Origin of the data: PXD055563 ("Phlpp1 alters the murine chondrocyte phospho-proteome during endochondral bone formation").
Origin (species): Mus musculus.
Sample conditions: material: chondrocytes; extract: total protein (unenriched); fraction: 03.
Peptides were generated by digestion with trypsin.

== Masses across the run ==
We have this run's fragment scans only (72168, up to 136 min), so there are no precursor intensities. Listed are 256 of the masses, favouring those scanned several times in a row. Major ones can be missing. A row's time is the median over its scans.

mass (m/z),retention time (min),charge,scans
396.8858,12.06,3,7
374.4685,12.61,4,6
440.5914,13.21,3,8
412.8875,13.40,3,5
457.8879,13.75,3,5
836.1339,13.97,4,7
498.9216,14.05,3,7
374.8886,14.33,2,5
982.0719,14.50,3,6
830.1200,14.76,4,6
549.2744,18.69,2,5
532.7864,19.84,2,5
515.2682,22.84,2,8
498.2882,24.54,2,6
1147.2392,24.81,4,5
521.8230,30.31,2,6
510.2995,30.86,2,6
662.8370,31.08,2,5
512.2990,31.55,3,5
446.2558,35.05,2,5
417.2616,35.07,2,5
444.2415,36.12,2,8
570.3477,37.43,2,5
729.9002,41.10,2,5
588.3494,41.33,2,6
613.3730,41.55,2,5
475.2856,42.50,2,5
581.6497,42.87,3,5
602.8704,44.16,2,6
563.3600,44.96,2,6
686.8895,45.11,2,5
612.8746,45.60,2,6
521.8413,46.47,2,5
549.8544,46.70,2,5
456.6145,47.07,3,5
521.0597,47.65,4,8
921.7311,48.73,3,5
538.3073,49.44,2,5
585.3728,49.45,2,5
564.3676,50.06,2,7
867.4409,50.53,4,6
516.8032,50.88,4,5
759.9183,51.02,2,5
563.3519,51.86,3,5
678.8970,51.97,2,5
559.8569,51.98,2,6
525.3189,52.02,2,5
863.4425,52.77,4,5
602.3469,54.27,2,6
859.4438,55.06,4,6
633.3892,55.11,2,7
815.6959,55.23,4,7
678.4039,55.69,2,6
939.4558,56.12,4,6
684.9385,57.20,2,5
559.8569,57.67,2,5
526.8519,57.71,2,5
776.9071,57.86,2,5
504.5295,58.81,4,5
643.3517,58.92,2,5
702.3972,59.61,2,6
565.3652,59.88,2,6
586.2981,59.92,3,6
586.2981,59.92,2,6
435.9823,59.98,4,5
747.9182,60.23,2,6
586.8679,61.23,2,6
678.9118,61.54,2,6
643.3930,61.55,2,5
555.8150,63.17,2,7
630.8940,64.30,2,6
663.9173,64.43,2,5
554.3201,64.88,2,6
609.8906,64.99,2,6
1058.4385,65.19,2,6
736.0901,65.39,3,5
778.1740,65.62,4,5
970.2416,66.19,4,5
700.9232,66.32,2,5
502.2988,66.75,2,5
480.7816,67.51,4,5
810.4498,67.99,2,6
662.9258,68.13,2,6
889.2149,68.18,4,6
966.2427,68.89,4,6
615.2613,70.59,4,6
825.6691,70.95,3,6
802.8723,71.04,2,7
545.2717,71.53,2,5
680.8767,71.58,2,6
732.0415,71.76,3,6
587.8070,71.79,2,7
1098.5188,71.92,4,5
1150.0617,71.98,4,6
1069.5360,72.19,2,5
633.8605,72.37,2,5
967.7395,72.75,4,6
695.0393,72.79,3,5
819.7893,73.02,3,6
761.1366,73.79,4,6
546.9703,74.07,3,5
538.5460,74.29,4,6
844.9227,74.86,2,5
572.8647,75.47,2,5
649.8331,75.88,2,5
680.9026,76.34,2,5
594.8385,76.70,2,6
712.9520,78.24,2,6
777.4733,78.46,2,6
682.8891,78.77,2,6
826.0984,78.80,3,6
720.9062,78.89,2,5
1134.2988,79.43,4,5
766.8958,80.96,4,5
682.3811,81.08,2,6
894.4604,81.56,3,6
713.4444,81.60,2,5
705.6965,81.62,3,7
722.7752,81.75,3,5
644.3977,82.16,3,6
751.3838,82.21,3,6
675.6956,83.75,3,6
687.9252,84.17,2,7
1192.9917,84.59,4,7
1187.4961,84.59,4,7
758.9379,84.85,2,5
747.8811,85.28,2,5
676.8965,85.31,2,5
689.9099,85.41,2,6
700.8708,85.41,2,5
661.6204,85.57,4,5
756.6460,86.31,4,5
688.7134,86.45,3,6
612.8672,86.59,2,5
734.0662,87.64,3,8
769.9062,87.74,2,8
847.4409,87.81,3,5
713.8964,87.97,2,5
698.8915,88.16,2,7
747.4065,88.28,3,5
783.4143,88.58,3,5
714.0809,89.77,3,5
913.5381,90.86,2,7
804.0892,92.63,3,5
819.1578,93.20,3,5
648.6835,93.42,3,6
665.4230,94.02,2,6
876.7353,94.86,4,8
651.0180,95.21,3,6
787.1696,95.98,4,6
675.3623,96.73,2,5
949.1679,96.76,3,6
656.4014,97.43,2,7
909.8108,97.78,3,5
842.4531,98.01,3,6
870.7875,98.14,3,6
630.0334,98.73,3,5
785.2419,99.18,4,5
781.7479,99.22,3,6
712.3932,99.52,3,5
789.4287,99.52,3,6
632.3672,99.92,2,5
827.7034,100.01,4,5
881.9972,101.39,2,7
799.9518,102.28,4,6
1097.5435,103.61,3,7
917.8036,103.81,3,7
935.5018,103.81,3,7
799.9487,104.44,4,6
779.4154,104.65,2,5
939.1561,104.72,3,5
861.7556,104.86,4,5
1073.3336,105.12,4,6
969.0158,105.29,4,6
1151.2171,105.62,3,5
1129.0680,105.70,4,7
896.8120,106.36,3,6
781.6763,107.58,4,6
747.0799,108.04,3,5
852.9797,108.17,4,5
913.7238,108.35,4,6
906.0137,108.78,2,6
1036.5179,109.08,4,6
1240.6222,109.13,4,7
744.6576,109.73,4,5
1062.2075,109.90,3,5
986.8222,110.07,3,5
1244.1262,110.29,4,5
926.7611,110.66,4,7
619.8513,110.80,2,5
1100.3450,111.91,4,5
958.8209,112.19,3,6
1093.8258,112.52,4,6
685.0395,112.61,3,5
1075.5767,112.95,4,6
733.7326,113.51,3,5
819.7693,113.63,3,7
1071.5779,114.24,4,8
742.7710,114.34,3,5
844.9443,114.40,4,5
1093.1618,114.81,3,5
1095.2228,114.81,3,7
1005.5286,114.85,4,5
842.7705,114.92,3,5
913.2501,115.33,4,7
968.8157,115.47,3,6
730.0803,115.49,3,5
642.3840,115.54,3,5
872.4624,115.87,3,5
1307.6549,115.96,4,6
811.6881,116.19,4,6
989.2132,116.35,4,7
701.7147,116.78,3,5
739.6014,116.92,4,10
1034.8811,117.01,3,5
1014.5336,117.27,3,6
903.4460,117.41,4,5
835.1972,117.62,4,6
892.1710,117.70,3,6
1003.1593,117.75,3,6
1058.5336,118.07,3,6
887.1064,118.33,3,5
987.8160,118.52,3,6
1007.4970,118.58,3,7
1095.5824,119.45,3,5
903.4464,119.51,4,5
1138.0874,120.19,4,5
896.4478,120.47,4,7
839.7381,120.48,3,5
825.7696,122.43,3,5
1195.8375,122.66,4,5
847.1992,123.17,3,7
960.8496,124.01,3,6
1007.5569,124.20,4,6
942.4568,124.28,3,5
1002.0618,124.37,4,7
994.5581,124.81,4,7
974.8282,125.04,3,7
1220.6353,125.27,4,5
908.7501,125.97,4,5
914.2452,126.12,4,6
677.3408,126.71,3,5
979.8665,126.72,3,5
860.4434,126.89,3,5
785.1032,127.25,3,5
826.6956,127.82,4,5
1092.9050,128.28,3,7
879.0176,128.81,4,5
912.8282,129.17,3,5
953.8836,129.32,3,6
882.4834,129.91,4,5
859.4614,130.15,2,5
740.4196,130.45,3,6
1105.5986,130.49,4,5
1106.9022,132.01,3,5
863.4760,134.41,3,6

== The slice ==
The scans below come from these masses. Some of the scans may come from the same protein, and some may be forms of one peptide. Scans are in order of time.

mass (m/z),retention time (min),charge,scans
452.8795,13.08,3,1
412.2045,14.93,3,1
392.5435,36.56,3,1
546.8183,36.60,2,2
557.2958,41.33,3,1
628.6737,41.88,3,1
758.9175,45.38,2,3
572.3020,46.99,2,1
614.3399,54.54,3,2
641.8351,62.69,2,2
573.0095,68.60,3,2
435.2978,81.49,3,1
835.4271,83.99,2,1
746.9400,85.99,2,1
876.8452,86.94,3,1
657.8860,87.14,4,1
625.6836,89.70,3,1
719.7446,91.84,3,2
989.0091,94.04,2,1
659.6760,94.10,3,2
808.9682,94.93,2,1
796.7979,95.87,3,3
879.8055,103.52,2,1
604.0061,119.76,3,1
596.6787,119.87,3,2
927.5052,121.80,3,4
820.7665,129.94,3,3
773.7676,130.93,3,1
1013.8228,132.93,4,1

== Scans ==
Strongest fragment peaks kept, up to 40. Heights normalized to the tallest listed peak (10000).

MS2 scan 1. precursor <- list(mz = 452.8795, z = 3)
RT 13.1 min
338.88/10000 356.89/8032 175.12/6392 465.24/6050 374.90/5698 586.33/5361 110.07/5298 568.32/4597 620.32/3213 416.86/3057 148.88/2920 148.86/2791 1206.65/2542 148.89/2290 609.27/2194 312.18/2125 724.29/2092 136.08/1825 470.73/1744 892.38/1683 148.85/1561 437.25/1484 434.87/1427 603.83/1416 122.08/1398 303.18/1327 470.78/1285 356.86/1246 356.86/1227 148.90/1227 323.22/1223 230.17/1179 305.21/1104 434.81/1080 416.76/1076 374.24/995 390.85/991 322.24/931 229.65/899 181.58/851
Assigned peaks: y(1) +R at 175.12, y(2) +H at 312.18, y(4) +C[+57.0215]H at 609.27, y(5) +D at 724.29, y(7) +PA at 892.38, b(1) +[+304.2071]-C[+57.0215] at 465.24, a(1) at 437.25, H immonium at 110.07, intact tag at 305.21
ID: [+304.2071]-C[+57.0215]PADC[+57.0215]HHR, 99%
Source protein: Tenascin (Tnc, Q80YX1)

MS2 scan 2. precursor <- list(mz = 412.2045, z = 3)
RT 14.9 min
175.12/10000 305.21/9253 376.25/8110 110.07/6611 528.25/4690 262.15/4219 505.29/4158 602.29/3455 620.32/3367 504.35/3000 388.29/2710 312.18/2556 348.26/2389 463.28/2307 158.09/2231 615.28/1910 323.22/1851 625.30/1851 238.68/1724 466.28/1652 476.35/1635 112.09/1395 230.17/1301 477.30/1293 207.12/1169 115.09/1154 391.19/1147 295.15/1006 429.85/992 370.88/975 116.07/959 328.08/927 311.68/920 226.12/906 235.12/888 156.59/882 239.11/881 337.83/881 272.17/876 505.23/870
Assigned peaks: y(1) +R at 175.12, y(2) +H at 312.18, y(2) 2+ at 156.59, y(3) 2+ +T at 207.12, y(4) +N[+0.9840] at 528.25, y(5) +S at 615.28, b(1) +[+304.2071]-A at 376.25, b(2) +E at 505.29, b(3) +D at 620.32, y(1)-NH3 at 158.09, y(2)-NH3 at 295.15, a(1) at 348.26, a(2) at 477.30, TH internal at 239.11, H immonium at 110.07, R-NH3 immonium at 112.09, intact tag at 305.21
ID: [+304.2071]-AEDSN[+0.9840]THR, 98%
Source protein: Aspartate--tRNA ligase, cytoplasmic (Dars1, Q922B2)

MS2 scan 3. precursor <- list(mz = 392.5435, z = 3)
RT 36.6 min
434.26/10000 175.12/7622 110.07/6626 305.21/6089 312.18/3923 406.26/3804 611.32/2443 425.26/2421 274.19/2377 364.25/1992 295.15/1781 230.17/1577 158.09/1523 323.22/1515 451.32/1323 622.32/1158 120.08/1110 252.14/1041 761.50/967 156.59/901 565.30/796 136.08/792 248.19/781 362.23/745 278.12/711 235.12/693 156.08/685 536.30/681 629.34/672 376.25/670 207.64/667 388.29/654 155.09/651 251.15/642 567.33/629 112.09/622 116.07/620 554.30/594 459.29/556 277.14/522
Assigned peaks: y(1) +R at 175.12, y(2) +H at 312.18, y(2) 2+ at 156.59, y(3) +I at 425.26, y(4) +E at 554.30, y(5) +G at 611.32, b(1) +[+304.2071]-E at 434.26, b(2) +M at 565.30, b(3) +G at 622.32, y(1)-NH3 at 158.09, y(2)-NH3 at 295.15, y(4)-H2O at 536.30, a(1) at 406.26, IH internal at 251.15, H immonium at 110.07, R-NH3 immonium at 112.09, intact tag at 305.21
ID: [+304.2071]-EMGEIHR, 99%
Source protein: Epithelial cell adhesion molecule (Epcam, Q99JW5)

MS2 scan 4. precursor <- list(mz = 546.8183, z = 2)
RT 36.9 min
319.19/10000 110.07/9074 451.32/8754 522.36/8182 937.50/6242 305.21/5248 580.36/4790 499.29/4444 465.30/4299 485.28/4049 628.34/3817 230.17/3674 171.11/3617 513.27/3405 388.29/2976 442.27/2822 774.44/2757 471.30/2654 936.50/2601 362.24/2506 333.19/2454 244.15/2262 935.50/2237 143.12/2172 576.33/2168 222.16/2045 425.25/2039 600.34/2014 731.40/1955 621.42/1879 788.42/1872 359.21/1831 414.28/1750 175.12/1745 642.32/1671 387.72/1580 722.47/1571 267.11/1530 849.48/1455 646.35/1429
Assigned peaks: -
ID: unknown

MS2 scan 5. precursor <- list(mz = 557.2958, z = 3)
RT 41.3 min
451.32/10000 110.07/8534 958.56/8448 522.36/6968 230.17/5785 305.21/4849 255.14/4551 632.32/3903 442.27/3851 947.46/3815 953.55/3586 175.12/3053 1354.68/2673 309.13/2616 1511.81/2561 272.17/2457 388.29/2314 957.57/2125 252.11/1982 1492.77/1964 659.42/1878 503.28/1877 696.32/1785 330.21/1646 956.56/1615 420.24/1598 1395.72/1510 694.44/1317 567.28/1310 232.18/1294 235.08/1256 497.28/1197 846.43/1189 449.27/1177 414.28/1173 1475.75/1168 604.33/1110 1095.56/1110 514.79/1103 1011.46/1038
Assigned peaks: y(1) +K[+304.2071] at 451.32, y(2) +A at 522.36, y(3) +H at 659.42, y(3) 2+ at 330.21, b(2) +[+304.2071]-M[+15.9949]D at 567.28, b(3) +E at 696.32, b(6) +ISD at 1011.46, b(2)-CH4SO at 503.28, b(3)-CH4SO at 632.32, b(6)-CH4SO at 947.46, H immonium at 110.07, intact tag at 305.21
ID: [+304.2071]-M[+15.9949]DEISDHAK[+304.2071], 98%
Source protein: Eukaryotic translation initiation factor 5 (Eif5, P59325)

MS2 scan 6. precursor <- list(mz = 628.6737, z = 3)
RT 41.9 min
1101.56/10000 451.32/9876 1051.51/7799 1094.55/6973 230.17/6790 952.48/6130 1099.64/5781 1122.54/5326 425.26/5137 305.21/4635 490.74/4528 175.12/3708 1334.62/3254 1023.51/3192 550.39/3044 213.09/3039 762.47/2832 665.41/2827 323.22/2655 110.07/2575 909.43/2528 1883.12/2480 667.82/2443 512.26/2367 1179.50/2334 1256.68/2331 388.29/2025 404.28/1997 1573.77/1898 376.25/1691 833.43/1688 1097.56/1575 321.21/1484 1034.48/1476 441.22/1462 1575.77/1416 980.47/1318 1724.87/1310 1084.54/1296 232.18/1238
Assigned peaks: y(1) +K[+304.2071] at 451.32, y(2) +V at 550.39, y(3) +D at 665.41, y(4) +P at 762.47, b(5) at 909.43, b(6) +A at 980.47, b(6) 2+ at 490.74, b(7) +A at 1051.51, b(8) +A at 1122.54, b(10) +PD at 1334.62, b(10) 2+ at 667.82, b(7)-NH3 at 1034.48, a(6) at 952.48, a(7) at 1023.51, a(8) at 1094.55, intact tag at 305.21
ID: [+304.2071]-RAC[+57.0215]GC[+57.0215]AAAPDVK[+304.2071], 99%
Source protein: Tenascin (Tnc, Q80YX1)

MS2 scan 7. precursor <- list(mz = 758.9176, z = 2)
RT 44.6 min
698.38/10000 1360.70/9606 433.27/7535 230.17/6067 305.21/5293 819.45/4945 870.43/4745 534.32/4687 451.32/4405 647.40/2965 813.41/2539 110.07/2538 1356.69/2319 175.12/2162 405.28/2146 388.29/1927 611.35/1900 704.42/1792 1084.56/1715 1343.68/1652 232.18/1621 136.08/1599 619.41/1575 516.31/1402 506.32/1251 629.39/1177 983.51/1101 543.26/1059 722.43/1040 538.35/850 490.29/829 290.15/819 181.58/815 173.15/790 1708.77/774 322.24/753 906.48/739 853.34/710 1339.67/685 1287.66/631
Assigned peaks: y(1) +K[+304.2071] at 451.32, y(2) +C[+57.0215] at 611.35, y(3) +S at 698.38, y(4) +N[+0.9840] at 813.41, y(5) +G at 870.43, y(6) +I at 983.51, y(7) +T at 1084.56, b(1) +[+304.2071]-Q at 433.27, b(2) +T at 534.32, b(3) +I at 647.40, b(4) +G at 704.42, b(5) +N[+0.9840] at 819.45, b(6) +S at 906.48, b(2)-H2O at 516.31, b(3)-H2O at 629.39, a(1) at 405.28, a(2) at 506.32, a(3) at 619.41, intact tag at 305.21
ID: [+304.2071]-QTIGN[+0.9840]SC[+57.0215]K[+304.2071], 99%
Source protein: Eukaryotic translation initiation factor 5 (Eif5, P59325)

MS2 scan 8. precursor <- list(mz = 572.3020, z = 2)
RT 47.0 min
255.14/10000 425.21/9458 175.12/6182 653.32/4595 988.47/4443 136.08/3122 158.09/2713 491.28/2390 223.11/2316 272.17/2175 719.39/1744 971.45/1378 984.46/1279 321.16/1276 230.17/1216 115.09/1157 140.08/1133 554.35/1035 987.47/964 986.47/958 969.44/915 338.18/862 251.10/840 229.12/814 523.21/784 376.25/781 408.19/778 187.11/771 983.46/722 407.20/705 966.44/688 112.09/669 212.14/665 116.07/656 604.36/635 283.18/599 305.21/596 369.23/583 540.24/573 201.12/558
Assigned peaks: y(1) +R at 175.12, y(2) +Y at 338.18, y(3) +S at 425.21, y(4) +D at 540.24, y(5) +I at 653.32, b(1) +[+304.2071]-A at 376.25, b(2) +D at 491.28, b(3) +I at 604.36, b(4) +D at 719.39, y(1)-NH3 at 158.09, y(2)-NH3 at 321.16, y(3)-H2O at 407.20, y(3)-NH3 at 408.19, y(4)-NH3 at 523.21, DI-CO internal at 201.12, SY-CO internal at 223.11, DI internal at 229.12, SY internal at 251.10, R-NH3 immonium at 112.09, Y immonium at 136.08, intact tag at 305.21
ID: [+304.2071]-ADIDSYR, 99%
Source protein: Tenascin (Tnc, Q80YX1)

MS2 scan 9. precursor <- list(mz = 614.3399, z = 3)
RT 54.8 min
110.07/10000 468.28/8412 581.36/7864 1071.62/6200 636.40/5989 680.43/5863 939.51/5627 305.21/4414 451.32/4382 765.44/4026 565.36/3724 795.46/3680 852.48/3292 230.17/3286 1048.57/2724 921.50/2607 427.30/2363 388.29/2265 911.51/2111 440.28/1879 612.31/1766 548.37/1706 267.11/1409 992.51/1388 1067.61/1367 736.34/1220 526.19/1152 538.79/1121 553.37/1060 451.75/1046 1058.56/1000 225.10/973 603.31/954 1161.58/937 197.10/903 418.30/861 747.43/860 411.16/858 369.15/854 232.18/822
Assigned peaks: y(1) +K[+304.2071] at 451.32, y(2) +N at 565.36, y(3) +A at 636.40, y(4) +E at 765.44, y(5) 2+ +H at 451.75, y(8) +N[+0.9840]GS at 1161.58, b(1) +[+304.2071]-Y at 468.28, b(2) +I at 581.36, b(3) +V at 680.43, b(4) +N[+0.9840] at 795.46, b(5) +G at 852.48, b(6) +S at 939.51, b(7) 2+ +H at 538.79, b(8) 2+ +E at 603.31, y(4)-H2O at 747.43, b(6)-H2O at 921.50, b(7)-H2O at 1058.56, a(1) at 440.28, a(2) at 553.37, a(6) at 911.51, SH-CO internal at 197.10, SH internal at 225.10, HE internal at 267.11, GSHE internal at 411.16, H immonium at 110.07, intact tag at 305.21
ID: [+304.2071]-YIVN[+0.9840]GSHEANK[+304.2071], 99%
Source protein: Eukaryotic translation initiation factor 5 (Eif5, P59325)

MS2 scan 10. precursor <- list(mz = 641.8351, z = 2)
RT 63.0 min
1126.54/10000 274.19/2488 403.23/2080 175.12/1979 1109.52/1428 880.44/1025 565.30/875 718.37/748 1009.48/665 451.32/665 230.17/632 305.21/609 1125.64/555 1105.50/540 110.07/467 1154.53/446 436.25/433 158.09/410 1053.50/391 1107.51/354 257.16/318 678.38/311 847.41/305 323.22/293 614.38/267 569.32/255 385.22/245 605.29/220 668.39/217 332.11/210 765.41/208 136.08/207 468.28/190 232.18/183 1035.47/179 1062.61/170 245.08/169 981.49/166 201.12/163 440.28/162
Assigned peaks: y(1) +R at 175.12, y(2) +V at 274.19, y(3) +E at 403.23, y(7) at 847.41, b(1) +[+304.2071]-M at 436.25, b(4) +VTE at 765.41, b(5) +D at 880.44, b(6) +E at 1009.48, y(1)-NH3 at 158.09, y(2)-NH3 at 257.16, y(3)-H2O at 385.22, a(6) at 981.49, intact tag at 305.21
ID: [+304.2071]-MVTEDEVR, 99%
Source protein: Large ribosomal subunit protein mL39 (Mrpl39, Q9JKF7)

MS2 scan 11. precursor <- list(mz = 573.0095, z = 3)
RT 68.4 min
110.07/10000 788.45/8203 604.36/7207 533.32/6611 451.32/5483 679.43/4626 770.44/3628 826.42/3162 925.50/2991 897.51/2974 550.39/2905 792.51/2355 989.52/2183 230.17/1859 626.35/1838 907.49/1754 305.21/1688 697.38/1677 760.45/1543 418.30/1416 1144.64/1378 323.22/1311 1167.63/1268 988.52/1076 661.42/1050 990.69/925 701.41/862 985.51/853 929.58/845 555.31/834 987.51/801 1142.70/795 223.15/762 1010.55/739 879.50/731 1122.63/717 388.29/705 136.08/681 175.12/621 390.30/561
Assigned peaks: y(1) +K[+304.2071] at 451.32, y(2) +V at 550.39, y(3) +E at 679.43, y(4) +I at 792.51, y(5) +H at 929.58, b(1) +[+304.2071]-L at 418.30, b(2) +D at 533.32, b(3) +A at 604.36, b(4) +P at 701.41, b(5) +S at 788.45, b(6) +H at 925.50, b(8) +IE at 1167.63, y(3)-H2O at 661.42, b(5)-H2O at 770.44, b(6)-H2O at 907.49, a(1) at 390.30, a(5) at 760.45, a(6) at 897.51, H immonium at 110.07, intact tag at 305.21
ID: [+304.2071]-LDAPSHIEVK[+304.2071], 99%
Source protein: Tenascin (Tnc, Q80YX1)

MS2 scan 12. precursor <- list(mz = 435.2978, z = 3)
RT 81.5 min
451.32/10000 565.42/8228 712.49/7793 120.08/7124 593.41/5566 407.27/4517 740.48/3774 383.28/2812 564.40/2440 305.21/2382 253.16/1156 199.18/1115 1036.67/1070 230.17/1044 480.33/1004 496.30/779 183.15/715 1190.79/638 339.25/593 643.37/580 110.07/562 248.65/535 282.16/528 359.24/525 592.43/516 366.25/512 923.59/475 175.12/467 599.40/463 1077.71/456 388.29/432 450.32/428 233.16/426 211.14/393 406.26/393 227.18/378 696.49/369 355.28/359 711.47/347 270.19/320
Assigned peaks: y(1) +K[+304.2071] at 451.32, y(2) +L at 564.40, y(3) +F at 711.47, y(6) +RPI at 1077.71, y(7) +I at 1190.79, b(2) +II at 227.18, b(3) +R at 383.28, b(4) +P at 480.33, b(5) +I at 593.41, b(6) +F at 740.48, b(3)-NH3 at 366.25, a(2) at 199.18, a(3) at 355.28, a(5) at 565.42, a(6) at 712.49, PI-CO internal at 183.15, PI internal at 211.14, IR internal at 270.19, F immonium at 120.08, intact tag at 305.21
ID: IIRPIFLK[+304.2071], 50%; LLRPLFIK[+304.2071], 50%
Source protein: Receptor expression-enhancing protein (Reep5, G3X8R0)

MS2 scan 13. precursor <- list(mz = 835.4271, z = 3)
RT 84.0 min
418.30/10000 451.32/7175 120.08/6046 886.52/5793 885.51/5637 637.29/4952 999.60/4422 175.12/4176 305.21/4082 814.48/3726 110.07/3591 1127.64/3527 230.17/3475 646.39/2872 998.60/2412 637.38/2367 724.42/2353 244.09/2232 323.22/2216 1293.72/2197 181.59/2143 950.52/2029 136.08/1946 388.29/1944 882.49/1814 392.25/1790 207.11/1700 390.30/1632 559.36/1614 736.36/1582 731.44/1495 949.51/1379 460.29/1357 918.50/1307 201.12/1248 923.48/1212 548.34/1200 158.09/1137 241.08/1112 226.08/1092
Assigned peaks: y(1) +K[+304.2071] at 451.32, y(3) +GE at 637.38, y(4) +S at 724.42, y(6) +SA at 882.49, b(1) +[+304.2071]-L at 418.30, b(3) +PM at 646.39, b(6) +GSQ at 918.50, a(1) at 390.30, intact tag at 305.21
ID: [+304.2071]-LPMGSQC[+57.0215]SVDLESASGEK[+304.2071] picked at isotope +1, 90%
Source protein: Tenascin (Tnc, Q80YX1)

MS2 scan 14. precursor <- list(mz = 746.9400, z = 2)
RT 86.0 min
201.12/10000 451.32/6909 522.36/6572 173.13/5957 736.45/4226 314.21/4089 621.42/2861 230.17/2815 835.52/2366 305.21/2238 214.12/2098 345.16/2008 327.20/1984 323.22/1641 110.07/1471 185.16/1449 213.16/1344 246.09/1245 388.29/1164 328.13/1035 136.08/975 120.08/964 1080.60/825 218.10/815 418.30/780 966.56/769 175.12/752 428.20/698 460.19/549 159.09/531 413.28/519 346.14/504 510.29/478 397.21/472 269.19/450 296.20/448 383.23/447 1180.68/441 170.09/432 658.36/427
Assigned peaks: y(1) +K[+304.2071] at 451.32, y(2) +A at 522.36, y(3) +V at 621.42, y(4) +D at 736.45, y(5) +V at 835.52, y(6) +M at 966.56, y(7) +N at 1080.60, b(2) +TV at 201.12, b(3) +I at 314.21, b(4) +V at 413.28, b(6) +NM at 658.36, b(3)-H2O at 296.20, b(5)-NH3 at 510.29, a(2) at 173.13, VI-CO internal at 185.16, VI internal at 213.16, VN internal at 214.12, NM-CO internal at 218.10, NM internal at 246.09, IVN internal at 327.20, VNM internal at 345.16, MVD internal at 346.14, NMVD internal at 460.19, intact tag at 305.21
ID: TVIVNMVDVAK[+304.2071], 99%
Source protein: Eukaryotic translation initiation factor 5 (Eif5, P59325)

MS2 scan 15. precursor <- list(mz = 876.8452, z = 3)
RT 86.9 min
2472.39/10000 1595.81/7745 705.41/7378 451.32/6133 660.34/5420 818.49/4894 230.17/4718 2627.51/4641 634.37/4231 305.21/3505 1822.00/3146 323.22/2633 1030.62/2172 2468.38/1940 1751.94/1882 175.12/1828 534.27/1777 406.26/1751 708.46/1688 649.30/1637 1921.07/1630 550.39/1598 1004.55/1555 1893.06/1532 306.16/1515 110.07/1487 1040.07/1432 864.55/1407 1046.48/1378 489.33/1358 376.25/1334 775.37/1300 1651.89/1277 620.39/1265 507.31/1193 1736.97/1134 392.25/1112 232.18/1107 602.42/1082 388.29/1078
Assigned peaks: y(1) +K[+304.2071] at 451.32, y(2) +V at 550.39, y(4) +SA at 708.46, y(6) +GV at 864.55, b(1) +[+304.2071]-T at 406.26, b(2) +T at 507.31, b(3) +L at 620.39, b(13) at 1651.89, b(15) +IG at 1822.00, b(16) +V at 1921.07, b(17) 2+ +S at 1004.55, b(18) 2+ +A at 1040.07, b(7)-NH3 at 1030.62, a(16) at 1893.06, intact tag at 305.21
ID: [+304.2071]-TTLTGLRPGTEYGIGVSAVK[+304.2071], 99%
Source protein: Tenascin (Tnc, Q80YX1)

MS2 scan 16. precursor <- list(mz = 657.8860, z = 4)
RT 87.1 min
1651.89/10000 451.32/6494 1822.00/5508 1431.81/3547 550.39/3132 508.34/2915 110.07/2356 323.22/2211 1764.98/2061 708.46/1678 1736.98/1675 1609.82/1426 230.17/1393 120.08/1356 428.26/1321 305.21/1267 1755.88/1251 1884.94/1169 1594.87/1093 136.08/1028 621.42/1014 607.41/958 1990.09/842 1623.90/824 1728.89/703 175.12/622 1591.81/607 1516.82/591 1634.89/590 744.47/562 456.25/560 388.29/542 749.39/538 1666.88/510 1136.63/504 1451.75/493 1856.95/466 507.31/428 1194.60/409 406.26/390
Same neutral mass as scan 15, in a different charge state and at about the same time. Recurring here: that scan's b(1), b(2), b(13), b(15), y(1), y(2) and y(4).
Assigned peaks: y(1) +K[+304.2071] at 451.32, y(2) +V at 550.39, y(3) +A at 621.42, y(4) +S at 708.46, b(1) +[+304.2071]-T at 406.26, b(2) +T at 507.31, b(11) at 1431.81, b(12) +Y at 1594.87, b(13) +G at 1651.89, b(14) +I at 1764.98, b(15) +G at 1822.00, b(17)-H2O at 1990.09, a(13) at 1623.90, a(14) at 1736.98, Y immonium at 136.08, intact tag at 305.21
ID: [+304.2071]-TTLTGLRPGTEYGIGVSAVK[+304.2071], 99%
Source protein: Tenascin (Tnc, Q80YX1)

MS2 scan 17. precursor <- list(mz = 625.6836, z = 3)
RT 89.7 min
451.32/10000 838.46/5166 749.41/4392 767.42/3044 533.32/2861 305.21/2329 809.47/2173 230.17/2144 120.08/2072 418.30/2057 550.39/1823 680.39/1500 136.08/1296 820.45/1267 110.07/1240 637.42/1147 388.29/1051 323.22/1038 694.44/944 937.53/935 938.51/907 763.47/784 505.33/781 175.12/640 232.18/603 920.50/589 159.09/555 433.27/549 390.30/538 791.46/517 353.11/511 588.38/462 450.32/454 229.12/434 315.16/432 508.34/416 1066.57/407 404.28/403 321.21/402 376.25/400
Assigned peaks: y(1) +K[+304.2071] at 451.32, y(2) +V at 550.39, y(3) +S at 637.42, y(4) +G at 694.44, y(5) +N[+0.9840] at 809.47, y(6) +E at 938.51, b(1) +[+304.2071]-L at 418.30, b(2) +D at 533.32, b(3) +F at 680.39, b(4) +S at 767.42, b(5) +A at 838.46, b(6) +V at 937.53, b(7) +E at 1066.57, y(5)-H2O at 791.46, y(6)-H2O at 920.50, b(4)-H2O at 749.41, b(5)-H2O at 820.45, a(1) at 390.30, a(2) at 505.33, VE internal at 229.12, F immonium at 120.08, intact tag at 305.21
ID: [+304.2071]-LDFSAVEN[+0.9840]GSVK[+304.2071], 90%
Source protein: Serine/threonine-protein kinase VRK1 (Vrk1, Q80X41)

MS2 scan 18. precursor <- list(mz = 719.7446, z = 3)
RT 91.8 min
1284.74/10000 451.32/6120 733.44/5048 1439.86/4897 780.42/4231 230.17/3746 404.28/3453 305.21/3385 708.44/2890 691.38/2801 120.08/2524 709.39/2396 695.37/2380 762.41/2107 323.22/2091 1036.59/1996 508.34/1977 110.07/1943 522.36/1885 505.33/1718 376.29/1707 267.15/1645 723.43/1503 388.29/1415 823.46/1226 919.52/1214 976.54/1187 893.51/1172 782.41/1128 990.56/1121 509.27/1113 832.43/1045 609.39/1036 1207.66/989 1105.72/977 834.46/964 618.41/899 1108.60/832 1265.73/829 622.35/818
Assigned peaks: y(1) +K[+304.2071] at 451.32, y(2) +G at 508.34, y(3) +T at 609.39, y(4) +N at 723.43, b(2) +[+304.2071]-GM[+15.9949] at 509.27, b(3) +L at 622.35, b(4) +S at 709.39, b(5) +A at 780.42, b(6) +L at 893.51, b(8) +TN at 1108.60, b(9) +V at 1207.66, y(5)-NH3 at 834.46, b(4)-H2O at 691.38, b(5)-H2O at 762.41, b(7)-H2O at 976.54, intact tag at 305.21
ID: [+304.2071]-GM[+15.9949]LSALTNVVQNTGK[+304.2071], 99%
Source protein: Protein Noxp20 (Fam114a1, Q9D281)

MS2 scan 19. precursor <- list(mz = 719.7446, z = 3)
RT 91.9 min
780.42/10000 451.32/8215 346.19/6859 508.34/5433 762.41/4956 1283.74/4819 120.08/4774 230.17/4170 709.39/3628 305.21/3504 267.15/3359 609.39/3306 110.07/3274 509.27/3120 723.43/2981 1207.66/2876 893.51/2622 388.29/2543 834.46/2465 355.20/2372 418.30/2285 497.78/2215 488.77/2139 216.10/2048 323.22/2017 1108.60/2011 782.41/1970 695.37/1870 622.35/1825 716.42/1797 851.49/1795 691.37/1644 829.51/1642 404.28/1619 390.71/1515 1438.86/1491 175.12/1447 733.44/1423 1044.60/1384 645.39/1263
Same precursor as scan 18 and at about the same time. Shared peaks include that scan's b(5), b(6), b(8), b(9), y(1), y(2), y(3) and y(4).
Assigned peaks: y(1) +K[+304.2071] at 451.32, y(2) +G at 508.34, y(3) +T at 609.39, y(4) +N at 723.43, y(5) +Q at 851.49, b(2) +[+304.2071]-GM[+15.9949] at 509.27, b(3) +L at 622.35, b(4) +S at 709.39, b(5) +A at 780.42, b(6) +L at 893.51, b(8) +TN at 1108.60, b(9) +V at 1207.66, y(5)-NH3 at 834.46, b(4)-CH4SO at 645.39, b(4)-H2O at 691.37, b(5)-CH4SO at 716.42, b(5)-H2O at 762.41, b(6)-CH4SO at 829.51, b(8)-CH4SO at 1044.60, TN internal at 216.10, intact tag at 305.21
ID: [+304.2071]-GM[+15.9949]LSALTNVVQNTGK[+304.2071], 99%
Source protein: Protein Noxp20 (Fam114a1, Q9D281)

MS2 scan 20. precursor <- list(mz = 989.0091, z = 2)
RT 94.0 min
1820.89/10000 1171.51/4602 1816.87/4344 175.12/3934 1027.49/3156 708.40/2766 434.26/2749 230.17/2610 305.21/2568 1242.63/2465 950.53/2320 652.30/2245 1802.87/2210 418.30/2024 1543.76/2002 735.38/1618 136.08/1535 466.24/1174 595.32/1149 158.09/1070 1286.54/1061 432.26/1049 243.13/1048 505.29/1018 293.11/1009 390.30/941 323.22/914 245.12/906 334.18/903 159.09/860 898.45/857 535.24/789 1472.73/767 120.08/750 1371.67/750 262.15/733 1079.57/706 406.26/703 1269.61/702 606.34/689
Assigned peaks: y(1) +R at 175.12, y(2) +S at 262.15, y(4) +GI at 432.26, y(5) +Y at 595.32, y(6) +L at 708.40, y(8) +IE at 950.53, y(9) +E at 1079.57, y(10) +Y at 1242.63, y(11) +E at 1371.67, y(12) +T at 1472.73, y(13) +A at 1543.76, b(1) +[+304.2071]-E at 434.26, b(2) +A at 505.29, b(3) +T at 606.34, b(4) +E at 735.38, b(5) +Y at 898.45, b(6) +E at 1027.49, b(8) +IE at 1269.61, y(1)-NH3 at 158.09, y(2)-NH3 at 245.12, a(1) at 406.26, EI internal at 243.13, EY internal at 293.11, LYG internal at 334.18, EYEI internal at 535.24, Y immonium at 136.08, intact tag at 305.21
ID: [+304.2071]-EATEYEIELYGISR, 99%
Source protein: Tenascin (Tnc, Q80YX1)

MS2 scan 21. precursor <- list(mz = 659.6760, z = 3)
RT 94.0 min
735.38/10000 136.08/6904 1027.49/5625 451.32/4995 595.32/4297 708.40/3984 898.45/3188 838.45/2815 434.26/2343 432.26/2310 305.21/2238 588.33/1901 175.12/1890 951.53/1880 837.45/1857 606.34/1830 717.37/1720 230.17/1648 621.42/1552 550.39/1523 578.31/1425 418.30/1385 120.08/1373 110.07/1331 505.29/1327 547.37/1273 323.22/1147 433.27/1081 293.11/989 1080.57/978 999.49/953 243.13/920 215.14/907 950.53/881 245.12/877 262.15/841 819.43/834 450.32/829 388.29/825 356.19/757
The same neutral mass as scan 20, in a different charge state and at about the same time. Shared peaks include that scan's b(5), b(6), y(1), y(2), y(4), y(5), y(6) and y(8).
Assigned peaks: y(1) +R at 175.12, y(2) +S at 262.15, y(4) +GI at 432.26, y(5) +Y at 595.32, y(6) +L at 708.40, y(7) +E at 837.45, y(8) +I at 950.53, b(1) +[+304.2071]-E at 434.26, b(2) +A at 505.29, b(3) +T at 606.34, b(4) +E at 735.38, b(5) +Y at 898.45, b(6) +E at 1027.49, y(2)-NH3 at 245.12, y(7)-H2O at 819.43, b(3)-H2O at 588.33, b(4)-H2O at 717.37, a(6) at 999.49, EI-CO internal at 215.14, EI internal at 243.13, EY internal at 293.11, Y immonium at 136.08, intact tag at 305.21
ID: [+304.2071]-EATEYEIELYGISR, 99%
Source protein: Tenascin (Tnc, Q80YX1)

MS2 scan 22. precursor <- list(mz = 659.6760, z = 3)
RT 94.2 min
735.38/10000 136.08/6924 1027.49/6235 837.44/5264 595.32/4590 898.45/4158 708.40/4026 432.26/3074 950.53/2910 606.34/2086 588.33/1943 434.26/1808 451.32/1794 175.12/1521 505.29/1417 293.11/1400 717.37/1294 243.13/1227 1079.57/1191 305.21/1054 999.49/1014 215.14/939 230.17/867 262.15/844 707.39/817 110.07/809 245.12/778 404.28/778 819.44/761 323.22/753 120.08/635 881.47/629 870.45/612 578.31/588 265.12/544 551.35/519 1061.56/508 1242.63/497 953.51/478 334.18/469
Same precursor as scan 21 and at about the same time. The peaks in common include scan 21's b(6), y(1), y(2), y(4), y(5), y(6), y(7) and y(8).
Assigned peaks: y(1) +R at 175.12, y(2) +S at 262.15, y(4) +GI at 432.26, y(5) +Y at 595.32, y(6) +L at 708.40, y(7) +E at 837.44, y(8) +I at 950.53, y(9) +E at 1079.57, y(10) +Y at 1242.63, b(1) +[+304.2071]-E at 434.26, b(2) +A at 505.29, b(3) +T at 606.34, b(4) +E at 735.38, b(5) +Y at 898.45, b(6) +E at 1027.49, y(2)-NH3 at 245.12, y(7)-H2O at 819.44, y(9)-H2O at 1061.56, b(3)-H2O at 588.33, b(4)-H2O at 717.37, a(4) at 707.39, a(5) at 870.45, a(6) at 999.49, EI-CO internal at 215.14, EI internal at 243.13, EY-CO internal at 265.12, EY internal at 293.11, LYG internal at 334.18, Y immonium at 136.08, intact tag at 305.21
ID: [+304.2071]-EATEYEIELYGISR, 99%
Source protein: Tenascin (Tnc, Q80YX1)

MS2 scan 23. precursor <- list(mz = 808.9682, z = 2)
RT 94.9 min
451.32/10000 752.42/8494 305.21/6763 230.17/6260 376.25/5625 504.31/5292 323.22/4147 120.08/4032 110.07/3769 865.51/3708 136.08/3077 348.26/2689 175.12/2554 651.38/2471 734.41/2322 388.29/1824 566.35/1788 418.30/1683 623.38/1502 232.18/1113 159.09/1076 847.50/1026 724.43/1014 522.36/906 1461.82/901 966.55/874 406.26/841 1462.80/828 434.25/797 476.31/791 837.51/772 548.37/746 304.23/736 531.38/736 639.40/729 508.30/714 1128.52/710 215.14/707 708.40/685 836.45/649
Assigned peaks: y(1) +K[+304.2071] at 451.32, y(2) +D at 566.35, y(5) +TIW at 966.55, b(1) +[+304.2071]-A at 376.25, b(2) +Q at 504.31, b(3) +F at 651.38, b(4) +T at 752.42, b(5) +I at 865.51, b(4)-H2O at 734.41, b(5)-H2O at 847.50, a(1) at 348.26, a(2) at 476.31, a(3) at 623.38, a(4) at 724.43, a(5) at 837.51, TI internal at 215.14, F immonium at 120.08, W immonium at 159.09, intact tag at 305.21
ID: [+304.2071]-AQFTIWDK[+304.2071], 99%
Source protein: Large ribosomal subunit protein mL39 (Mrpl39, Q9JKF7)

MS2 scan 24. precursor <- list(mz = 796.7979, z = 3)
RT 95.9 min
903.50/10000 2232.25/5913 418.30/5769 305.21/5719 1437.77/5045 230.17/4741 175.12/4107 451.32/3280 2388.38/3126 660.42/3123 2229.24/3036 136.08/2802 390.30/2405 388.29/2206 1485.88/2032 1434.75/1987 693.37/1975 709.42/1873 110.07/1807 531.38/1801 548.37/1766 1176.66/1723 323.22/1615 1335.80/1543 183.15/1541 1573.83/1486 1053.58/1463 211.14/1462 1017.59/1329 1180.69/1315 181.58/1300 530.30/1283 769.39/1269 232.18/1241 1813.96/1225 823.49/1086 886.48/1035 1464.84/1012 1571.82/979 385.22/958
Assigned peaks: y(1) +R at 175.12, y(4) +QNL at 530.30, y(5) +Y at 693.37, y(7) +PL at 903.50, y(8) +K[+304.2071] at 1335.80, y(9) +E at 1464.84, b(1) +[+304.2071]-L at 418.30, b(2) +L at 531.38, b(3) +E at 660.42, b(4) +Y at 823.49, b(6) +TE at 1053.58, b(7) +K[+304.2071] at 1485.88, y(3)-NH3 at 385.22, y(7)-NH3 at 886.48, a(1) at 390.30, precursor at 2388.38, PL-CO internal at 183.15, PL internal at 211.14, Y immonium at 136.08, intact tag at 305.21
ID: [+304.2071]-LLEYTEK[+304.2071]PLYQNLR, 99%
Source protein: Serine/threonine-protein kinase VRK1 (Vrk1, Q80X41)

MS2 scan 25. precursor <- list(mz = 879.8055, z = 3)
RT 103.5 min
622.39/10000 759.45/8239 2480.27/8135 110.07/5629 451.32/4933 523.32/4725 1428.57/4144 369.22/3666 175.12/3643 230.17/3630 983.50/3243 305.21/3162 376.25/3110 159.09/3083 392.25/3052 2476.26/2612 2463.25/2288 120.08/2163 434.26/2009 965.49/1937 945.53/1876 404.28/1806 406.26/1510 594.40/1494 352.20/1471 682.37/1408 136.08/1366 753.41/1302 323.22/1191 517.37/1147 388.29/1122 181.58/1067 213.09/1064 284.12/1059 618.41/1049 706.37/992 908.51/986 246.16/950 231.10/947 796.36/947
Assigned peaks: y(1) +R at 175.12, y(3) +PP at 369.22, b(1) +[+304.2071]-E at 434.26, b(3) +FT at 682.37, b(4) +A at 753.41, b(6) +TE at 983.50, y(3)-NH3 at 352.20, y(7)-NH3 at 908.51, b(6)-H2O at 965.49, a(1) at 406.26, F immonium at 120.08, W immonium at 159.09, intact tag at 305.21
ID: [+304.2071]-EFTATEVQSETALLTWRPPR picked at isotope +1, 90%
Source protein: Tenascin (Tnc, Q80YX1)

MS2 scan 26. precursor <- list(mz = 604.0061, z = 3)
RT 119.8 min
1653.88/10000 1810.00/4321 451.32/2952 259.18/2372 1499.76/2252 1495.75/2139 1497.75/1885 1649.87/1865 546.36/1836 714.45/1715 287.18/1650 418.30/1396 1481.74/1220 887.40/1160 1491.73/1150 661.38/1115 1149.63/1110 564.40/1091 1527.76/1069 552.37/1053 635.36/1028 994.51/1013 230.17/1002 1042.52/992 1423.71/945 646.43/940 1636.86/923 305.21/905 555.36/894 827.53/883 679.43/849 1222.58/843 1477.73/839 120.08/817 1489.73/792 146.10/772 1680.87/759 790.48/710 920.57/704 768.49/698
Assigned peaks: y(1) +K[+304.2071] at 451.32, y(2) +I at 564.40, y(4) +GF at 768.49, y(7) +MLD[+21.9819] at 1149.63, b(1) +[+304.2071]-L at 418.30, b(2) +Q at 546.36, b(3) +D at 661.38, b(6) +MLD[+21.9819] at 1042.52, precursor at 1810.00, F immonium at 120.08, intact tag at 305.21
ID: [+304.2071]-LQDMLDGFIK[+304.2071] plus a sodium ion in place of a proton (+21.982 Da), site not determined, 90%
Source protein: Eukaryotic translation initiation factor 5 (Eif5, P59325)

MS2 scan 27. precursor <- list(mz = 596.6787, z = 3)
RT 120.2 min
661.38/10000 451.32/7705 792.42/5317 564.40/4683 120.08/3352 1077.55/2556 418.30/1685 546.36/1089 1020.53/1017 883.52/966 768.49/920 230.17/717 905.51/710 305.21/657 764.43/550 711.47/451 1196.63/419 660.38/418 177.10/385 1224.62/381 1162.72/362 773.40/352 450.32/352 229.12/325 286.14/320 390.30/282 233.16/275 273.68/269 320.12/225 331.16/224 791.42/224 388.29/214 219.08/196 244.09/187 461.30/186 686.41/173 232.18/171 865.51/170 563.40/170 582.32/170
Relative to scan 26, the neutral mass is about 21.98 Da lighter. The peaks in common include scan 26's b(1), b(2), b(3), y(1), y(2) and y(4). Shifted by that mass: that scan's b(6) to 1020.53.
Assigned peaks: y(1) +K[+304.2071] at 451.32, y(2) +I at 564.40, y(3) +F at 711.47, y(4) +G at 768.49, y(5) +D at 883.52, b(1) +[+304.2071]-L at 418.30, b(2) +Q at 546.36, b(3) +D at 661.38, b(4) +M at 792.42, b(5) +L at 905.51, b(6) +D at 1020.53, b(7) +G at 1077.55, b(8) +F at 1224.62, y(5)-H2O at 865.51, a(1) at 390.30, a(4) at 764.43, a(8) at 1196.63, LD internal at 229.12, QD internal at 244.09, LDG internal at 286.14, DGF internal at 320.12, F immonium at 120.08, intact tag at 305.21
ID: [+304.2071]-LQDMLDGFIK[+304.2071], 99%
Source protein: Eukaryotic translation initiation factor 5 (Eif5, P59325)

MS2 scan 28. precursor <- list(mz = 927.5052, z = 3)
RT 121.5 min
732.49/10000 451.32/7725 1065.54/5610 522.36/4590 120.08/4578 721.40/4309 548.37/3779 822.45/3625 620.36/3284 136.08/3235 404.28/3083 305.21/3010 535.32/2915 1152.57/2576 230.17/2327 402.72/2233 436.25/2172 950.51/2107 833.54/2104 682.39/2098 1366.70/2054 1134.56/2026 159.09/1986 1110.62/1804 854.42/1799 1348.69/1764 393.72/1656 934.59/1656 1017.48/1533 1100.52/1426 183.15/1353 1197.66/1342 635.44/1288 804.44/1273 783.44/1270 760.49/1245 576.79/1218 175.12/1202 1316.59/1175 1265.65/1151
Assigned peaks: y(1) +K[+304.2071] at 451.32, y(2) +A at 522.36, y(3) +L at 635.44, y(4) +P at 732.49, y(5) +T at 833.54, y(6) +T at 934.59, b(1) +[+304.2071]-V at 404.28, b(3) +SE at 620.36, b(4) +T at 721.40, b(5) +T at 822.45, b(6) +Q at 950.51, b(7) +D at 1065.54, b(8) +S at 1152.57, b(9) +L at 1265.65, b(10) +T at 1366.70, b(5)-H2O at 804.44, b(8)-H2O at 1134.56, b(10)-H2O at 1348.69, F immonium at 120.08, W immonium at 159.09, intact tag at 305.21
ID: [+304.2071]-VSETTQDSLTFFWTTPLAK[+304.2071], 99%
Source protein: Tenascin (Tnc, Q80YX1)

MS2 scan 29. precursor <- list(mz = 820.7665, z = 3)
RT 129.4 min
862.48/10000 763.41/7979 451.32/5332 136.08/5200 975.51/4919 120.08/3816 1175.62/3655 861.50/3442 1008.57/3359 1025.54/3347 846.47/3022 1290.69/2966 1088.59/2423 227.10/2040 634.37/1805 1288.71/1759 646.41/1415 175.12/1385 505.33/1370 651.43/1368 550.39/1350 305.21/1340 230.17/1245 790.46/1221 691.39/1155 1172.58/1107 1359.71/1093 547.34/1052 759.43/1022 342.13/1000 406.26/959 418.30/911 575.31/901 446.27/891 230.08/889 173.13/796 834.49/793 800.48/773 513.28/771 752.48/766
Assigned peaks: y(1) +R at 175.12, y(4) +VTA at 446.27, y(5) +E at 575.31, y(7) +LA at 759.43, y(8) +S at 846.47, y(9) +E at 975.51, y(10) +I at 1088.59, y(11) +S at 1175.62, y(12) +L at 1288.71, b(1) +[+304.2071]-T at 406.26, b(2) +V at 505.33, b(3) +E at 634.37, b(4) +E at 763.41, b(5) +V at 862.48, b(6) +Y at 1025.54, b(7) +M[+15.9949] at 1172.58, a(5) at 834.49, Y immonium at 136.08, intact tag at 305.21
ID: [+304.2071]-TVEEVYM[+15.9949]LSIESLAEVTAR, 99%
Source protein: Protein Noxp20 (Fam114a1, Q9D281)

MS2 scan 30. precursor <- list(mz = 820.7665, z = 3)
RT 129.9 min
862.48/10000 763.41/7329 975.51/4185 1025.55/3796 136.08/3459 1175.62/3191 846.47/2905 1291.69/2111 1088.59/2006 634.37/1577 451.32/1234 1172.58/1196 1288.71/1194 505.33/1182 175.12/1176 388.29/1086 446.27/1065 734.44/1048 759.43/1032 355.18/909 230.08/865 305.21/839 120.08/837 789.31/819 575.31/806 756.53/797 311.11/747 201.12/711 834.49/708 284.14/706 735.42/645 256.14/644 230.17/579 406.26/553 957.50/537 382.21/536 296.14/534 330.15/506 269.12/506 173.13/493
Same precursor as scan 29. Recurring here: scan 29's y(4), y(5), y(7), y(8), y(9), y(10), y(11) and y(12).
Assigned peaks: y(1) +R at 175.12, y(4) +VTA at 446.27, y(5) +E at 575.31, y(7) +LA at 759.43, y(8) +S at 846.47, y(9) +E at 975.51, y(10) +I at 1088.59, y(11) +S at 1175.62, y(12) +L at 1288.71, b(1) +[+304.2071]-T at 406.26, b(2) +V at 505.33, b(3) +E at 634.37, b(4) +E at 763.41, b(5) +V at 862.48, b(6) +Y at 1025.55, b(7) +M[+15.9949] at 1172.58, y(9)-H2O at 957.50, a(4) at 735.42, a(5) at 834.49, LS-CO internal at 173.13, LS internal at 201.12, YM[+15.9949] internal at 311.11, Y immonium at 136.08, intact tag at 305.21
ID: [+304.2071]-TVEEVYM[+15.9949]LSIESLAEVTAR, 99%
Source protein: Protein Noxp20 (Fam114a1, Q9D281)

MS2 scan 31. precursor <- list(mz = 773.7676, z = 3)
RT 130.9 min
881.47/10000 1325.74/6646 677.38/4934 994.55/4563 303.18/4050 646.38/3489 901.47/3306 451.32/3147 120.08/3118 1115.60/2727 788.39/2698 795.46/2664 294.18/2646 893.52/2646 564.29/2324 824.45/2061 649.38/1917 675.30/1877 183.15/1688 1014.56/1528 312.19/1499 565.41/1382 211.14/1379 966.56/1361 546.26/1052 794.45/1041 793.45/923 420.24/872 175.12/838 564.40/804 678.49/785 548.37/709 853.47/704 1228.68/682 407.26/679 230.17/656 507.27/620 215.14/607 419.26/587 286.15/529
Assigned peaks: y(1) +R at 175.12, y(2) +Q at 303.18, y(4) +QD at 546.26, y(5) +E at 675.30, y(6) +L at 788.39, y(7) +L at 901.47, y(8) +I at 1014.56, y(9) +T at 1115.60, y(10) +L at 1228.68, y(11) +P at 1325.74, b(1) +[+304.2071]-D at 420.24, b(2) +S at 507.27, b(3) +G at 564.29, b(4) +L at 677.38, b(5) +F at 824.45, b(6) +G at 881.47, b(7) +I at 994.55, y(2)-NH3 at 286.15, a(4) at 649.38, a(6) at 853.47, a(7) at 966.56, IP-CO internal at 183.15, IP internal at 211.14, LT internal at 215.14, PLT-H2O internal at 294.18, PLT internal at 312.19, F immonium at 120.08
ID: [+304.2071]-DSGLFGIPLTILLEQDQR, 99%
Source protein: Rho GTPase-activating protein 18 (Arhgap18, Q8K0Q5)

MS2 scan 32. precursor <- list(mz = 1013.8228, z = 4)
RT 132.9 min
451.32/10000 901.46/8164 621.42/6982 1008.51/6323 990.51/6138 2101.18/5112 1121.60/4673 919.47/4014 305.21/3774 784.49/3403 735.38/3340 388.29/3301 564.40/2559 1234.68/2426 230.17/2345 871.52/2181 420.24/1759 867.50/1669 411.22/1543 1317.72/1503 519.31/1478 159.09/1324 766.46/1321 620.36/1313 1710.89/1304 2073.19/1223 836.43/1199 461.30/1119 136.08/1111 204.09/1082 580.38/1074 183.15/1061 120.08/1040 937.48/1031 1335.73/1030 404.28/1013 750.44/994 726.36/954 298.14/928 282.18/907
Assigned peaks: y(1) +K[+304.2071] at 451.32, y(2) +I at 564.40, y(3) +G at 621.42, y(4) +Y at 784.49, y(5) +S at 871.52, b(1) +[+304.2071]-D at 420.24, b(2) +V at 519.31, b(3) +T at 620.36, b(4) +D at 735.38, b(5) +T at 836.43, b(6) +T at 937.48, b(7) +A at 1008.51, b(8) +L at 1121.60, b(9) +I at 1234.68, b(10) +T at 1335.73, b(13) +WFK[+304.2071] at 2101.18, b(6)-H2O at 919.47, b(7)-H2O at 990.51, b(10)-H2O at 1317.72, a(13) at 2073.19, PLA internal at 282.18, PLAE internal at 411.22, FK[+304.2071] internal at 580.38, WFK[+304.2071] internal at 766.46, TWFK[+304.2071] internal at 867.50, F immonium at 120.08, Y immonium at 136.08, W immonium at 159.09, intact tag at 305.21
ID: [+304.2071]-DVTDTTALITWFK[+304.2071]PLAEIDSIELSYGIK[+304.2071], 99%
Source protein: Tenascin (Tnc, Q80YX1)

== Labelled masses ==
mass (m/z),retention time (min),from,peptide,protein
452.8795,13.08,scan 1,[+304.2071]-C[+57.0215]PADC[+57.0215]HHR,Tnc
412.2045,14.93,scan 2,[+304.2071]-AEDSN[+0.9840]THR,Dars1
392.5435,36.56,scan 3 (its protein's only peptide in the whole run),[+304.2071]-EMGEIHR,Epcam (rests on one peptide)
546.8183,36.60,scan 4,unknown,-
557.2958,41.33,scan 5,[+304.2071]-M[+15.9949]DEISDHAK[+304.2071],Eif5
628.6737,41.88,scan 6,[+304.2071]-RAC[+57.0215]GC[+57.0215]AAAPDVK[+304.2071],Tnc
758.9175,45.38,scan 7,[+304.2071]-QTIGN[+0.9840]SC[+57.0215]K[+304.2071],Eif5
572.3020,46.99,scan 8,[+304.2071]-ADIDSYR,Tnc
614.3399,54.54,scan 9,[+304.2071]-YIVN[+0.9840]GSHEANK[+304.2071],Eif5
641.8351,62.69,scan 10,[+304.2071]-MVTEDEVR,Mrpl39
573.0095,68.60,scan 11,[+304.2071]-LDAPSHIEVK[+304.2071],Tnc
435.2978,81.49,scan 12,IIRPIFLK[+304.2071] (I or L uncertain),Reep5
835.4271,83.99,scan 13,[+304.2071]-LPMGSQC[+57.0215]SVDLESASGEK[+304.2071] picked at isotope +1,Tnc
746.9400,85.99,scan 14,TVIVNMVDVAK[+304.2071],Eif5
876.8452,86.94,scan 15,[+304.2071]-TTLTGLRPGTEYGIGVSAVK[+304.2071],Tnc
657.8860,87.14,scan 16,[+304.2071]-TTLTGLRPGTEYGIGVSAVK[+304.2071],Tnc
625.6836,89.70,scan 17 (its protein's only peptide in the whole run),[+304.2071]-LDFSAVEN[+0.9840]GSVK[+304.2071],Vrk1 (rests on one peptide)
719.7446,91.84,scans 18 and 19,[+304.2071]-GM[+15.9949]LSALTNVVQNTGK[+304.2071],Fam114a1
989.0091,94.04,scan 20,[+304.2071]-EATEYEIELYGISR,Tnc
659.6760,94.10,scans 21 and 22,[+304.2071]-EATEYEIELYGISR,Tnc
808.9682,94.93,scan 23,[+304.2071]-AQFTIWDK[+304.2071],Mrpl39
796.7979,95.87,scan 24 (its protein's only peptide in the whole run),[+304.2071]-LLEYTEK[+304.2071]PLYQNLR,Vrk1 (rests on one peptide)
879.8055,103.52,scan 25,[+304.2071]-EFTATEVQSETALLTWRPPR picked at isotope +1,Tnc
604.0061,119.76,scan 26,[+304.2071]-LQDMLDGFIK[+304.2071] with a sodium ion in place of a proton (+21.982 Da); the site is not settled,Eif5
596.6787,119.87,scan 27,[+304.2071]-LQDMLDGFIK[+304.2071],Eif5
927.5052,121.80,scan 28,[+304.2071]-VSETTQDSLTFFWTTPLAK[+304.2071],Tnc
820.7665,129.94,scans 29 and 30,[+304.2071]-TVEEVYM[+15.9949]LSIESLAEVTAR,Fam114a1
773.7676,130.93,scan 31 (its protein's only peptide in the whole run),[+304.2071]-DSGLFGIPLTILLEQDQR,Arhgap18 (rests on one peptide)
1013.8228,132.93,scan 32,[+304.2071]-DVTDTTALITWFK[+304.2071]PLAEIDSIELSYGIK[+304.2071],Tnc

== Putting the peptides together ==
- Scans 1, 6, 8, 11, 13, 15, 16, 20, 21, 22, 25, 28 and 32: 10 peptides of Tenascin (Tnc, Q80YX1). These scans cover residues 58-75, 109-120, 377-384, 803-840, 918-924, 950-969, 993-1011, 1591-1604 and 1801-1820 of its 2110 residues.
- Scans 5, 7, 9, 14, 26 and 27: 5 peptides of Eukaryotic translation initiation factor 5 (Eif5, P59325). These scans cover residues 34-44, 74-94, 116-123 and 214-222 of its 429 residues.
- Scans 10 and 23: 2 peptides of Large ribosomal subunit protein mL39 (Mrpl39, Q9JKF7). These scans cover residues 305-312 and 320-327 of its 336 residues.
- Scans 17 and 24: 2 peptides of Serine/threonine-protein kinase VRK1 (Vrk1, Q80X41). These scans cover residues 308-321 and 339-350 of its 440 residues.
- Scans 18, 19, 29 and 30: 2 peptides of Protein Noxp20 (Fam114a1, Q9D281). These scans cover residues 208-222 and 440-458 of its 569 residues.